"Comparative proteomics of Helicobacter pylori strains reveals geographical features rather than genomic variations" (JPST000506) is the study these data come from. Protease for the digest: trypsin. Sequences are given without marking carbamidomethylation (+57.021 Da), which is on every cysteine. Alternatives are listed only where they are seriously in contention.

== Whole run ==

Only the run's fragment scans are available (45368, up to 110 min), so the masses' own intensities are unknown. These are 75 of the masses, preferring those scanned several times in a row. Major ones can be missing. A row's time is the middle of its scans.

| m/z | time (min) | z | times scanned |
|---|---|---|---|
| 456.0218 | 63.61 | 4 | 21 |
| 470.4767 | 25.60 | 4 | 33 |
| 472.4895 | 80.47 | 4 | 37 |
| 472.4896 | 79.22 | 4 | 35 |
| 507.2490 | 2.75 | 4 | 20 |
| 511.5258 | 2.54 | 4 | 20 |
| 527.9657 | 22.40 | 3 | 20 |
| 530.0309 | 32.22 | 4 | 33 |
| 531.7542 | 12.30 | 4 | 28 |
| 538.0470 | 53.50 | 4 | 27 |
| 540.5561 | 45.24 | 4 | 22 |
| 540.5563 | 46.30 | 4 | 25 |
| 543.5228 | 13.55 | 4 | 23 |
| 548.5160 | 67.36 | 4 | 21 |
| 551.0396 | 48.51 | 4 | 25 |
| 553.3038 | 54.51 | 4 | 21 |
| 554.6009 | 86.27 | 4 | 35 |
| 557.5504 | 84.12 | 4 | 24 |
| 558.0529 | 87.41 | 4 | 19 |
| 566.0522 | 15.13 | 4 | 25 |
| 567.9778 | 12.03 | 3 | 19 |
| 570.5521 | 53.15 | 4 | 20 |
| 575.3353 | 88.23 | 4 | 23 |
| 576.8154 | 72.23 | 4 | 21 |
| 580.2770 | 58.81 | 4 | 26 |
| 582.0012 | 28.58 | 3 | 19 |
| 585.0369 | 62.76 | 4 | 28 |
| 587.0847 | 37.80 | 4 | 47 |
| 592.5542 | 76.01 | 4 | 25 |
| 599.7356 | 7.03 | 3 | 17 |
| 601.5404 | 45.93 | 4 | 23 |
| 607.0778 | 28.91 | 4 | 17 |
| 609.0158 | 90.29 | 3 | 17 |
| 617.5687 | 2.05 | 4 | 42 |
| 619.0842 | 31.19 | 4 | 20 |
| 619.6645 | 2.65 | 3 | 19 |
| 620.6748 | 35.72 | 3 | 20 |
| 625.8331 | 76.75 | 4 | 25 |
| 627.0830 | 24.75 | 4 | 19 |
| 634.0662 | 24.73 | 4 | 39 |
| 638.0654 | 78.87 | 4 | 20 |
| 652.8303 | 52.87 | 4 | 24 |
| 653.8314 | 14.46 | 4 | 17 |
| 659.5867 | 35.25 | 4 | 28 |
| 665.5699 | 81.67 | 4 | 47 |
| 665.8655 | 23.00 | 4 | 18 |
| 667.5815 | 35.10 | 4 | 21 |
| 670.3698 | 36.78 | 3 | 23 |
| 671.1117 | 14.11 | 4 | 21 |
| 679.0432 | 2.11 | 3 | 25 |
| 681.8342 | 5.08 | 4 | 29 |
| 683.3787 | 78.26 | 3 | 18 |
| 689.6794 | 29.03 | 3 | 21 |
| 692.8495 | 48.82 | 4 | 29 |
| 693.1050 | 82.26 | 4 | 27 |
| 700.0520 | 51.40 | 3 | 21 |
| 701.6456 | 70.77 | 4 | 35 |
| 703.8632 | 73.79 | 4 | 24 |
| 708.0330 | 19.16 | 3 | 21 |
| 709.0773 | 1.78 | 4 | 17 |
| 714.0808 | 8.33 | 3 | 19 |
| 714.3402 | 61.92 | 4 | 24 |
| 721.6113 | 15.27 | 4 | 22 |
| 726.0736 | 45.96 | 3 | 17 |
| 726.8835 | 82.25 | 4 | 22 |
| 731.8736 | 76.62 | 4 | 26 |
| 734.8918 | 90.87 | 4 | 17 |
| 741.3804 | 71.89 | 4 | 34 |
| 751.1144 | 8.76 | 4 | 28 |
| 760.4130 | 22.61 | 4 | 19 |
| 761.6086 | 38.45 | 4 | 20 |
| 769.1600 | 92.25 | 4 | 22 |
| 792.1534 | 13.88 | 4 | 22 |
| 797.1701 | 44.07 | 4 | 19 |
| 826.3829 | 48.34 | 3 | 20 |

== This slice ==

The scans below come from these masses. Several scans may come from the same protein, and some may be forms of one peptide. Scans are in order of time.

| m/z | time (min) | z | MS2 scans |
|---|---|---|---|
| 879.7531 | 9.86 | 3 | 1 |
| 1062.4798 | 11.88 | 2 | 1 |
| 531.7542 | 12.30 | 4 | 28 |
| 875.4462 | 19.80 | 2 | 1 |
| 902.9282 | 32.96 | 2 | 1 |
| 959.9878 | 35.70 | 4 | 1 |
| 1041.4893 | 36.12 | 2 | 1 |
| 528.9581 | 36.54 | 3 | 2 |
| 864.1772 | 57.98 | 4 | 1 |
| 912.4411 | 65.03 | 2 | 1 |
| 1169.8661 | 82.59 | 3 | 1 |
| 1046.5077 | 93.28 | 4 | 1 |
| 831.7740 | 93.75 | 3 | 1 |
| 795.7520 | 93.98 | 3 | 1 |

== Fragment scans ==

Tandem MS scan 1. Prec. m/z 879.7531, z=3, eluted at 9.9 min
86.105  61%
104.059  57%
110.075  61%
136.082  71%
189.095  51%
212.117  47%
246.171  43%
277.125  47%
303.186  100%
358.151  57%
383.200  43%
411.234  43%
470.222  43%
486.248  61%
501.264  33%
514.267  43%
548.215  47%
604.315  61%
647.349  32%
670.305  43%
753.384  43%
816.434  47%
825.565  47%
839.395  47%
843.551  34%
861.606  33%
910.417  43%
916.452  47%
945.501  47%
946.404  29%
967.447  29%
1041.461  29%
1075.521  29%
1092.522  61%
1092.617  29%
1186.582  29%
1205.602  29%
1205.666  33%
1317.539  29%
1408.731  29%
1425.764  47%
Possible sequences:
- MPMEGDTIISHGYLFEVLSVDGAR, probability 0.90
Identified fragments:
| m/z | ion |
|---|---|
| 110.075 | imm. H |
| 303.186 | y3 |
| 358.151 | PME internal |
| 604.315 | y6 |
| 816.434 | y8 |
| 945.501 | y9 |
| 1075.521 | b10 |
| 1092.617 | y10 |
| 1205.666 | y11 |
| 1408.731 | y13-NH3 |
| 1425.764 | y13 |

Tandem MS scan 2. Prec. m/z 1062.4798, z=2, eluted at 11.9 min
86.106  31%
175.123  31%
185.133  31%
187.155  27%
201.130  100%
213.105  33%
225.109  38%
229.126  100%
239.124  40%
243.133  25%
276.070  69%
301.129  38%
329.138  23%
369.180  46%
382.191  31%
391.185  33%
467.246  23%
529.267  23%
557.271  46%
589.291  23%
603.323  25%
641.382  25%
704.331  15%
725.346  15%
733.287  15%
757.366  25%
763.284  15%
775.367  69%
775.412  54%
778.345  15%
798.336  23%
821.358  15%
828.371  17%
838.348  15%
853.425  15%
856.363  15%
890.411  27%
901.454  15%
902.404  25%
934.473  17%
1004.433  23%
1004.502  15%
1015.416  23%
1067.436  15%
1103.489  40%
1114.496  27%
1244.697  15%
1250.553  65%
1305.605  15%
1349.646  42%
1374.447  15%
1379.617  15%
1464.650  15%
Possible sequences:
- DLASLCDVFVNDAFGTSHR, probability 0.99
Identified fragments:
| m/z | ion |
|---|---|
| 175.123 | y1 |
| 201.130 | a2 |
| 229.126 | b2 |
| 329.138 | VND internal |
| 369.180 | b4-H2O |
| 382.191 | y3-NH3 |
| 557.271 | y5 |
| 704.331 | y6 |
| 757.366 | y7-H2O |
| 775.367 | y7 |
| 856.363 | b8-H2O |
| 890.411 | y8 |
| 1004.433 | y9 |
| 1103.489 | y10 |
| 1250.553 | y11 |
| 1349.646 | b12 |
| 1464.650 | y13 |

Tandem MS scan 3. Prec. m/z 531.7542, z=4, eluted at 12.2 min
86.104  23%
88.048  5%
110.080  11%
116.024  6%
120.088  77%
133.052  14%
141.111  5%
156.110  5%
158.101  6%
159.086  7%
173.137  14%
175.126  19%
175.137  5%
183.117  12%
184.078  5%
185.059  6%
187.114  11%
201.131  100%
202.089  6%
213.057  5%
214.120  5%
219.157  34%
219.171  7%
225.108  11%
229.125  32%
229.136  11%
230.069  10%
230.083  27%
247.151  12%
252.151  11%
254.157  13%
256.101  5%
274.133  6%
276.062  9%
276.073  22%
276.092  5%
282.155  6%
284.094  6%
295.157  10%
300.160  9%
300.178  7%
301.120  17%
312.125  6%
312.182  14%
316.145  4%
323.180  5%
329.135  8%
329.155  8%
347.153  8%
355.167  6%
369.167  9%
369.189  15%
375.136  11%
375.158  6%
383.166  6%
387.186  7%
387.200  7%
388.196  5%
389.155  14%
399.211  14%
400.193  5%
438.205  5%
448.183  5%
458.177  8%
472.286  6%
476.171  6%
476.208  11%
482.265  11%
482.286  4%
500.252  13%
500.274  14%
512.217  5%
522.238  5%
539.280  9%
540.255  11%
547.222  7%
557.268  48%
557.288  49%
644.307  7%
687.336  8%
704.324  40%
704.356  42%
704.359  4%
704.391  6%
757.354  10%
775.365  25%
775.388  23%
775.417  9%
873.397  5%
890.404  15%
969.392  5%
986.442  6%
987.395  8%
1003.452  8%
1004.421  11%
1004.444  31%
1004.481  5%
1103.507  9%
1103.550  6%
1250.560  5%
Same neutral mass as scan 2, at another charge and at about the same time. Shared peaks include that scan's b2, y1, y8, y9, y10 and y11.
Possible sequences:
- DLASLCDVFVNDAFGTSHR, probability 0.99
Identified fragments:
| m/z | ion |
|---|---|
| 175.126 | y1 |
| 201.131 | a2 |
| 229.125 | b2 |
| 282.155 | b3-H2O |
| 295.157 | y2-NH3 |
| 300.160 | b3 |
| 301.120 | NDA internal |
| 312.182 | y2 |
| 369.167 | b4-H2O |
| 375.136 | CDV internal |
| 383.166 | GTSH internal |
| 387.186 | b4 |
| 388.196 | y7++ |
| 389.155 | LCD internal |
| 399.211 | y3 |
| 448.183 | NDAF internal |
| 476.208 | FVND internal |
| 482.265 | b5-H2O |
| 500.252 | y4 |
| 500.274 | b5 |
| 539.280 | y5-H2O |
| 540.255 | y5-NH3 |
| 557.288 | y5 |
| 687.336 | y6-NH3 |
| 704.356 | y6 |
| 757.354 | y7-H2O |
| 775.388 | y7 |
| 873.397 | y8-NH3 |
| 890.404 | y8 |
| 986.442 | y9-H2O |
| 987.395 | y9-NH3 |
| 1003.452 | b9-H2O |
| 1004.444 | y9 |
| 1103.507 | y10 |
| 1250.560 | y11 |

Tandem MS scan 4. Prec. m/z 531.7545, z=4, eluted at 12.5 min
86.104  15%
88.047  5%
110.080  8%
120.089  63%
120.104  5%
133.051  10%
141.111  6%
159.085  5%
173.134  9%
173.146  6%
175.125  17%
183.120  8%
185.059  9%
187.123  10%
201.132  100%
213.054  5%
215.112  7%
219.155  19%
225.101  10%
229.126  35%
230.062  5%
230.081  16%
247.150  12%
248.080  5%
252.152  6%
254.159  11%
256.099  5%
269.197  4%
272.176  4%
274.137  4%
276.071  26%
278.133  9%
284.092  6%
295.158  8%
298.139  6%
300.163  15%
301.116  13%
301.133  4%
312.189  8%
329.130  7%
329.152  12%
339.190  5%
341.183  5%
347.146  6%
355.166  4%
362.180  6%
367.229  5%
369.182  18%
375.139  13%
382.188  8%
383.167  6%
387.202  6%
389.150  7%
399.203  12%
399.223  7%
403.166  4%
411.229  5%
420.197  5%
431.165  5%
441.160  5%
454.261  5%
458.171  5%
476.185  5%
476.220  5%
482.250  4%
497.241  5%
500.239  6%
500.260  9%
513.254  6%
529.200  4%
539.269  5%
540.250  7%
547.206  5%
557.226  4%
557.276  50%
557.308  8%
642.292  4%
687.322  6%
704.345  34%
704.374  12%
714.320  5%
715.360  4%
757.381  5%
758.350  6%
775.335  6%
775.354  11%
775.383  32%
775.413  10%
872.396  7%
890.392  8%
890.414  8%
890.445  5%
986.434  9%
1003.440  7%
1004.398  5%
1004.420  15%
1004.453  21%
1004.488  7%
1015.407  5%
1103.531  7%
Same precursor as scan 3 and at about the same time. The peaks in common include that scan's y2, y3, y5, y6, y7, y8, y9 and y10.
Possible sequences:
- DLASLCDVFVNDAFGTSHR, probability 0.99
Identified fragments:
| m/z | ion |
|---|---|
| 175.125 | y1 |
| 201.132 | a2 |
| 229.126 | b2 |
| 295.158 | y2-NH3 |
| 300.163 | b3 |
| 301.116 | NDA internal |
| 312.189 | y2 |
| 329.152 | VND internal |
| 369.182 | b4-H2O |
| 375.139 | CDV internal |
| 382.188 | y3-NH3 |
| 383.167 | GTSH internal |
| 387.202 | b4 |
| 389.150 | LCD internal |
| 399.203 | y3 |
| 476.185 | SLCD internal |
| 476.220 | FVND internal |
| 482.250 | b5-H2O |
| 500.260 | b5 |
| 539.269 | y5-H2O |
| 540.250 | y5-NH3 |
| 557.276 | y5 |
| 642.292 | b6-H2O |
| 687.322 | y6-NH3 |
| 704.345 | y6 |
| 757.381 | y7-H2O |
| 758.350 | y7-NH3 |
| 775.335 | b7 |
| 775.383 | y7 |
| 872.396 | y8-H2O |
| 890.414 | y8 |
| 986.434 | y9-H2O |
| 1003.440 | b9-H2O |
| 1004.453 | y9 |
| 1103.531 | y10 |

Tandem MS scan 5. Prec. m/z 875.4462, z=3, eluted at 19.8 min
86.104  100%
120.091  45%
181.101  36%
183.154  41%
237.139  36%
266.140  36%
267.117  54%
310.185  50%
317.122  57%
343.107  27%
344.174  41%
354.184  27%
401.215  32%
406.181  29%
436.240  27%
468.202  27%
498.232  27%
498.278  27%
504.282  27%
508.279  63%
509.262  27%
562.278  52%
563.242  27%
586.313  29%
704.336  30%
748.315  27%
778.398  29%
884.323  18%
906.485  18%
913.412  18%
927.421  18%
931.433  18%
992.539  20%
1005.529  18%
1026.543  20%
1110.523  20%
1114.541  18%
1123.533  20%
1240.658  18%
Possible sequences: unidentified

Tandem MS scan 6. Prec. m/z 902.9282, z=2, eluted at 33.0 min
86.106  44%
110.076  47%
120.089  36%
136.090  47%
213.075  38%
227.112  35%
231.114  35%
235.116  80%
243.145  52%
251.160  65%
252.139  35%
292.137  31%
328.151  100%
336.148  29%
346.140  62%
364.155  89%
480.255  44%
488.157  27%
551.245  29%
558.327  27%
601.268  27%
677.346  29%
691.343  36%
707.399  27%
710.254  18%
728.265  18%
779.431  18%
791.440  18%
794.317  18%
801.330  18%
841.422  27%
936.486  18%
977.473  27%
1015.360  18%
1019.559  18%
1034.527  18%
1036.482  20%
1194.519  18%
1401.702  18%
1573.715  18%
Possible sequences: no reliable match

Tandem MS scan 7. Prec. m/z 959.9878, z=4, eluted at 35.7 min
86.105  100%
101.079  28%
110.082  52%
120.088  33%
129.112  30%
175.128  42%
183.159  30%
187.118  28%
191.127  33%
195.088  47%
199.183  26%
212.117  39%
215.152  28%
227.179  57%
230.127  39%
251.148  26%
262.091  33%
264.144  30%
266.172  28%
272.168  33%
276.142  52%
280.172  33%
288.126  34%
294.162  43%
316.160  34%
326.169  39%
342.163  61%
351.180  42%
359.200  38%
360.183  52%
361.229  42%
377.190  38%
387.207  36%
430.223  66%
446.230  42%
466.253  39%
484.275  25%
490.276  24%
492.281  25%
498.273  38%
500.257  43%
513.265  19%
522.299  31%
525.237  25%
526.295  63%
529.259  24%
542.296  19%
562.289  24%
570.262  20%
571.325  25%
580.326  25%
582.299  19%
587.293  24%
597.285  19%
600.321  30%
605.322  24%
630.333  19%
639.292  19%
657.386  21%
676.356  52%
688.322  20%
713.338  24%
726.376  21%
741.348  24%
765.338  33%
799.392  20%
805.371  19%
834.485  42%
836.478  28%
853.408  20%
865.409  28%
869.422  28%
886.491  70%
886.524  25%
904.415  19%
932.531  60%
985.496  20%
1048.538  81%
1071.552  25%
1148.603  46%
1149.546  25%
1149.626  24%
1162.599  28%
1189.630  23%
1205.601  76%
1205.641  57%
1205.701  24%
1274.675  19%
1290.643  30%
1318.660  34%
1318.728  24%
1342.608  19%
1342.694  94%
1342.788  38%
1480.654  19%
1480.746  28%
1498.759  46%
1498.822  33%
Possible sequences:
- AFQTLGVFGTSVITCITAQNTQGVHGVYPLSVESVR, probability 0.90
Identified fragments:
| m/z | ion |
|---|---|
| 129.112 | imm. R |
| 361.229 | y3 |
| 430.223 | b4-H2O |
| 490.276 | y4 |
| 500.257 | y14+++ |
| 571.325 | y5-H2O |
| 600.321 | b6-H2O |
| 676.356 | y6 |
| 886.491 | y8 |
| 904.415 | b9-NH3 |
| 985.496 | y18++ |
| 1071.552 | y20++ |
| 1148.603 | y10 |
| 1149.626 | y10 iso1 |
| 1205.641 | y11 |
| 1342.694 | y12 |
| 1480.746 | y14-H2O |
| 1498.822 | y14 |

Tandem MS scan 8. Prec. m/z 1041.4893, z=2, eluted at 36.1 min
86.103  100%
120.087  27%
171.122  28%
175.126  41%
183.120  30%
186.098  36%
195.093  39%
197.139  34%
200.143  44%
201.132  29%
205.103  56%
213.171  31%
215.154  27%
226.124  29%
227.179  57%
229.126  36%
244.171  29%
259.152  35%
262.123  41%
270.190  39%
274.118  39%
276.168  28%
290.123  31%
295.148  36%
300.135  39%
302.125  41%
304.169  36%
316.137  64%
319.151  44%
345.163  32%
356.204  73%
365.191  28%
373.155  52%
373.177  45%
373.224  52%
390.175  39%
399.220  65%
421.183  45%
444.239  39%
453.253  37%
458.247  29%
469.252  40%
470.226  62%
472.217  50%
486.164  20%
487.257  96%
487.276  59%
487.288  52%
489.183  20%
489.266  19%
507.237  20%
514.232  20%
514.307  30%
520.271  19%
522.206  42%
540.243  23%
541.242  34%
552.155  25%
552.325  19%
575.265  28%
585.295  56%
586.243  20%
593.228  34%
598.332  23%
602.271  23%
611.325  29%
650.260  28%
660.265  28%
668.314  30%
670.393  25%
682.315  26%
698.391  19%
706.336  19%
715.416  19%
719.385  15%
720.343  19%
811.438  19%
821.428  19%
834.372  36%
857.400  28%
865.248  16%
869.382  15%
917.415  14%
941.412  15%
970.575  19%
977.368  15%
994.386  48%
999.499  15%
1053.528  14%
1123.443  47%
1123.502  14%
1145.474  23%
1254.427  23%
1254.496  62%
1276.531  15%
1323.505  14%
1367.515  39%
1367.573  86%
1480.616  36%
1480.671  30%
Possible sequences:
- ANFGVLIIMECMTDNPTR, probability 0.99
Identified fragments:
| m/z | ion |
|---|---|
| 276.168 | y2 |
| 316.137 | b3-NH3 |
| 356.204 | y3-NH3 |
| 373.155 | b4-NH3 |
| 373.224 | y3 |
| 390.175 | b4 |
| 469.252 | y4-H2O |
| 470.226 | y4-NH3 |
| 472.217 | b5-NH3 |
| 487.257 | y4 |
| 552.155 | MECM internal |
| 585.295 | b6-NH3 |
| 602.271 | y5 |
| 698.391 | b7-NH3 |
| 715.416 | b7 |
| 811.438 | b8-NH3 |
| 834.372 | y7 |
| 977.368 | y8-NH3 |
| 994.386 | y8 |
| 1123.443 | y9 |
| 1254.496 | y10 |
| 1367.573 | y11 |
| 1480.671 | b13 |

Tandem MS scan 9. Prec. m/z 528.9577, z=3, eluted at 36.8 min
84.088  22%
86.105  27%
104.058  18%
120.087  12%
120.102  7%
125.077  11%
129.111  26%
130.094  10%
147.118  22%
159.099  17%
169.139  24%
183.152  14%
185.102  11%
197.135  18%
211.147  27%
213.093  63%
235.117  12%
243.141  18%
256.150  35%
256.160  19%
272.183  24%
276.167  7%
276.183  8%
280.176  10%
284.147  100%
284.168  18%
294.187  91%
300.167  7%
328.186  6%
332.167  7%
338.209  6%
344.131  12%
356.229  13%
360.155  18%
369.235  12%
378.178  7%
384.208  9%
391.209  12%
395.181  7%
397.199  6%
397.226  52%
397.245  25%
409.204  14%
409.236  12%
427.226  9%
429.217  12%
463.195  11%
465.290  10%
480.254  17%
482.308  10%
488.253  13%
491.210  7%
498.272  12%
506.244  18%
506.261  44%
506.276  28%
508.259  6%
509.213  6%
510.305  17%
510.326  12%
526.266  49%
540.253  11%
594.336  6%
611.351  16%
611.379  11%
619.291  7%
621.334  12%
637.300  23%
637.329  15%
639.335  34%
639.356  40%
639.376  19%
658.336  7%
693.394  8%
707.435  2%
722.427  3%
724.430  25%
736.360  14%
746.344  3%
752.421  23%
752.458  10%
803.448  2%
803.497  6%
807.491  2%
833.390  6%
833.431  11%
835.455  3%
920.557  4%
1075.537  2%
Possible sequences:
- IPWIELPVMPDFK, probability 0.99
Identified fragments:
| m/z | ion |
|---|---|
| 147.118 | y1 |
| 183.152 | a2 |
| 211.147 | b2 |
| 276.167 | y2-H2O |
| 294.187 | y2 |
| 344.131 | MPD internal |
| 360.155 | PDF internal |
| 369.235 | a3 |
| 391.209 | y3-H2O |
| 397.226 | b3 |
| 409.204 | y3 |
| 429.217 | WIE internal |
| 482.308 | a4 |
| 488.253 | y4-H2O |
| 506.261 | y4 |
| 510.305 | b4 |
| 526.266 | PWIE internal |
| 540.253 | PVMPD internal |
| 611.351 | a5 |
| 619.291 | y5-H2O |
| 621.334 | b5-H2O |
| 637.300 | y5 |
| 639.356 | b5 |
| 724.430 | a6 |
| 736.360 | y6 |
| 752.421 | b6 |
| 833.431 | y7 |
| 1075.537 | y9 |

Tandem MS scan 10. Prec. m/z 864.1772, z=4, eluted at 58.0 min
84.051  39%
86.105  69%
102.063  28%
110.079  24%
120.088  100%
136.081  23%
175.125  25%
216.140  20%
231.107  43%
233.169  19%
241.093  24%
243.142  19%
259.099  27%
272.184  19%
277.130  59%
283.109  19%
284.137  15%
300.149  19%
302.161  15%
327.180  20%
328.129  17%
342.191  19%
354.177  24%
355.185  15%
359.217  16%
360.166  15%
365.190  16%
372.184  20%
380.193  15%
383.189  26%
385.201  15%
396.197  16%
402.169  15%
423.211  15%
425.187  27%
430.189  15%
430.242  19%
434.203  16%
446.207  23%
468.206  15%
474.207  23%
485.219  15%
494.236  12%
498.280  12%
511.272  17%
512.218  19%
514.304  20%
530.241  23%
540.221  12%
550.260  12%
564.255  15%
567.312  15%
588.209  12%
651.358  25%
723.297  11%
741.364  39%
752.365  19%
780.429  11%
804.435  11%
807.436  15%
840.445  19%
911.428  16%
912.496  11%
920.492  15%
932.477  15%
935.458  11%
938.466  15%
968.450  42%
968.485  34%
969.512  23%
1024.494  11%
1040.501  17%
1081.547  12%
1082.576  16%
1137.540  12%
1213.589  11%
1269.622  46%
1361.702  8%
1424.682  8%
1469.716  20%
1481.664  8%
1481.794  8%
Possible sequences:
- EELFEIDTALLHGVCGISSLGMIGAVSSHASPR, probability 0.90
Identified fragments:
| m/z | ion |
|---|---|
| 175.125 | y1 |
| 231.107 | a2 |
| 241.093 | b2-H2O |
| 259.099 | b2 |
| 272.184 | y2 |
| 342.191 | y3-NH3 |
| 354.177 | b3-H2O |
| 359.217 | y3 |
| 372.184 | b3 |
| 430.242 | y4 |
| 550.260 | y5-NH3 |
| 567.312 | y5 |
| 741.364 | y7 |
| 840.445 | y8 |
| 935.458 | y19-NH3++ |
| 968.485 | y10 |
| 1081.547 | y11 |
| 1269.622 | y13 |
| 1469.716 | y15 |

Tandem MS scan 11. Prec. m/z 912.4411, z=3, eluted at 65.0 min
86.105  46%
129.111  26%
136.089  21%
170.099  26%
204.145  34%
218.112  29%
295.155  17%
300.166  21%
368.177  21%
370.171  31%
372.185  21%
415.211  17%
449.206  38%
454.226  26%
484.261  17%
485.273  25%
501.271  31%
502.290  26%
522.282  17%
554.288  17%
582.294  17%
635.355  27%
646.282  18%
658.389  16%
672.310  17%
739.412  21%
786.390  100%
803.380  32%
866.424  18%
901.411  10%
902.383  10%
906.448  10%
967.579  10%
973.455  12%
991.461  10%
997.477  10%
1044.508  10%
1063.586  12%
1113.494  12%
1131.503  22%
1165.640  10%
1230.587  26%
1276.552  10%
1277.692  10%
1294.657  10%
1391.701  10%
Possible sequences: none found

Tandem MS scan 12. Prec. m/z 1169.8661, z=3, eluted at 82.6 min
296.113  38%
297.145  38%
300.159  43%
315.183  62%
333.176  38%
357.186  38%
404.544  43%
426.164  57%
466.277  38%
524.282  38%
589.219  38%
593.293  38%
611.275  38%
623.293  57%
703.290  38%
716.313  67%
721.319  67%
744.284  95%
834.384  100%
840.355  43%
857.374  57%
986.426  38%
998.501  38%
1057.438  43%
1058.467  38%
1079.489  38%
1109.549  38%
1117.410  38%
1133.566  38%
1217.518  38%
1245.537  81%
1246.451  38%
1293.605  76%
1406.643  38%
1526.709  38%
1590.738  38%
Possible sequences:
- DNETFHLMEQLATQGAEANISMQLIQMEGEK as its M+1 isotope, probability 0.40
- DNETFHLMEQLATQGAEAN(deam)ISMQLIQMEGEK, probability 0.30
- DNETFHLMEQLATQ(deam)GAEANISMQLIQMEGEK, probability 0.10
- DNETFHLMEQ(deam)LATQGAEANISMQLIQMEGEK, probability 0.05
Deamidation and a 13C precursor both add about 1 Da.
Identified fragments for the first candidate:
| m/z | ion |
|---|---|
| 297.145 | y5++ |
| 333.176 | y3 |
| 589.219 | b5-H2O |
| 703.290 | y6-H2O |
| 721.319 | y6 |
| 744.284 | b6 |
| 834.384 | y7 |
| 840.355 | b7-NH3 |
| 857.374 | b7 |
| 1217.518 | a10 |
| 1245.537 | b10 |
| 1293.605 | y11 |

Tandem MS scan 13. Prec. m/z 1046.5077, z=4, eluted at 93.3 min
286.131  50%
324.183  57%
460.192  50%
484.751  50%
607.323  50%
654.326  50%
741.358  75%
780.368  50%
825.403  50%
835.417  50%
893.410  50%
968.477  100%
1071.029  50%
Possible sequences:
- EIEAMREELFEIDTALLHGVCGISSLGMIGAVSSHASPR, probability 0.60
- something unlisted, probability 0.40
Identified fragments:
| m/z | ion |
|---|---|
| 484.751 | y10++ |
| 654.326 | y6 |
| 741.358 | y7 |
| 835.417 | y17++ |
| 968.477 | y10 |
| 1071.029 | b18++ |

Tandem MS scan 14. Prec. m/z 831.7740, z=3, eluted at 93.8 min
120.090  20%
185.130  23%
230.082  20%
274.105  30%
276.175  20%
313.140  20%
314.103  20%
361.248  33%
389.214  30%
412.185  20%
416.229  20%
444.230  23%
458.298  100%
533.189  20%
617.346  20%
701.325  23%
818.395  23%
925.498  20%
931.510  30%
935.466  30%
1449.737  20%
Possible sequences:
- VGSADLFQLLLTNSVDNTFPLTK, probability 0.90
Identified fragments:
| m/z | ion |
|---|---|
| 274.105 | SAD internal |
| 361.248 | y3 |
| 389.214 | LFQ internal |
| 412.185 | b5-H2O |
| 458.298 | y4 |
| 818.395 | b8 |
| 931.510 | b9 |
| 935.466 | y8 |
| 1449.737 | y13 |

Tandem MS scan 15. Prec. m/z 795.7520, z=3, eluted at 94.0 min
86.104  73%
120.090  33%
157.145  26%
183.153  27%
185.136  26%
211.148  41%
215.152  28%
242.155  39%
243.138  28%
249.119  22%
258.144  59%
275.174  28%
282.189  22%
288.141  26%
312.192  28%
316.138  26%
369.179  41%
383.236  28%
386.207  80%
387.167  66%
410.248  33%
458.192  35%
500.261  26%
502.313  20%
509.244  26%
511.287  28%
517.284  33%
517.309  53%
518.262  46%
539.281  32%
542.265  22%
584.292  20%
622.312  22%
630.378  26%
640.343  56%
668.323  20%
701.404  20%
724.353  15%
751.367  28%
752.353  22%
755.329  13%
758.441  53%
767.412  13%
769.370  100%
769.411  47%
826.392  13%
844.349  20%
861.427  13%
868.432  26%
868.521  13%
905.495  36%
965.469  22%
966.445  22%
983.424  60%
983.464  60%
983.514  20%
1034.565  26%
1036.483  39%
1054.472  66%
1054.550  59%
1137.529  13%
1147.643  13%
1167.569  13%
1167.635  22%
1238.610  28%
Possible sequences:
- TPIAQEEVDALALEFGAIIEQK, probability 0.99
Identified fragments:
| m/z | ion |
|---|---|
| 243.138 | LE internal |
| 258.144 | y2-NH3 |
| 275.174 | y2 |
| 312.192 | b3 |
| 383.236 | b4 |
| 386.207 | y3-H2O |
| 458.192 | AQEE internal |
| 500.261 | y4-NH3 |
| 511.287 | b5 |
| 517.309 | y4 |
| 539.281 | PIAQE internal |
| 622.312 | b6-H2O |
| 630.378 | y5 |
| 640.343 | b6 |
| 668.323 | PIAQEE internal |
| 701.404 | y6 |
| 751.367 | b7-H2O |
| 752.353 | b7-NH3 |
| 758.441 | y7 |
| 769.370 | b7 |
| 868.432 | b8 |
| 905.495 | y8 |
| 965.469 | b9-H2O |
| 966.445 | b9-NH3 |
| 983.464 | b9 |
| 1034.565 | y9 |
| 1036.483 | b10-H2O |
| 1054.472 | b10 |
| 1147.643 | y10 |
| 1167.569 | b11 |
| 1238.610 | b12 |

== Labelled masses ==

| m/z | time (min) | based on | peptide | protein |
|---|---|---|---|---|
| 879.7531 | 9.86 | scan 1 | MPMEGDTIISHGYLFEVLSVDGAR | HlyC/CorC family transporter (A0A7K1P066) |
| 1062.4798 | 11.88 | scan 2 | DLASLCDVFVNDAFGTSHR | pgk |
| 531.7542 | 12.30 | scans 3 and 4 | DLASLCDVFVNDAFGTSHR | pgk |
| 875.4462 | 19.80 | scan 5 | no label | - |
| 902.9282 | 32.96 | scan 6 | no label | - |
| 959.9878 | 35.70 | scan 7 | AFQTLGVFGTSVITCITAQNTQGVHGVYPLSVESVR | a variant or close relative of hydroxymethylpyrimidine kinase (A0A4Y4XHJ7) |
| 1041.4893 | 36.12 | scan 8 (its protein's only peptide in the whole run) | ANFGVLIIMECMTDNPTR | HP_0162 (or a close relative) (rests on one peptide) |
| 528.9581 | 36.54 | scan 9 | IPWIELPVMPDFK | lepB |
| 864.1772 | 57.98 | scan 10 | EELFEIDTALLHGVCGISSLGMIGAVSSHASPR | Lactate utilization protein C (A0A7K1P293) |
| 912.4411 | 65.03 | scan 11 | no label | - |
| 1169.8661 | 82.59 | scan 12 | DNETFHLMEQLATQGAEANISMQLIQMEGEK as its M+1 isotope (uncertain) | lepB |
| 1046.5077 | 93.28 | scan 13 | EIEAMREELFEIDTALLHGVCGISSLGMIGAVSSHASPR (uncertain) | Lactate utilization protein C (A0A7K1P293), if the peptide is right |
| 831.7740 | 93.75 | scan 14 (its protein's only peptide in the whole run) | VGSADLFQLLLTNSVDNTFPLTK | cfaS (rests on one peptide) |
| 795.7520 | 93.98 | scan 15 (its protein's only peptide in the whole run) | TPIAQEEVDALALEFGAIIEQK | phosphoglycolate phosphatase (A0ABD4B5U6) (rests on one peptide) |

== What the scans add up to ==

- Scans 9 and 12: 2 peptides of Signal peptidase I (lepB, O25300). These scans cover residues 63-75 and 171-201 of its 290 residues.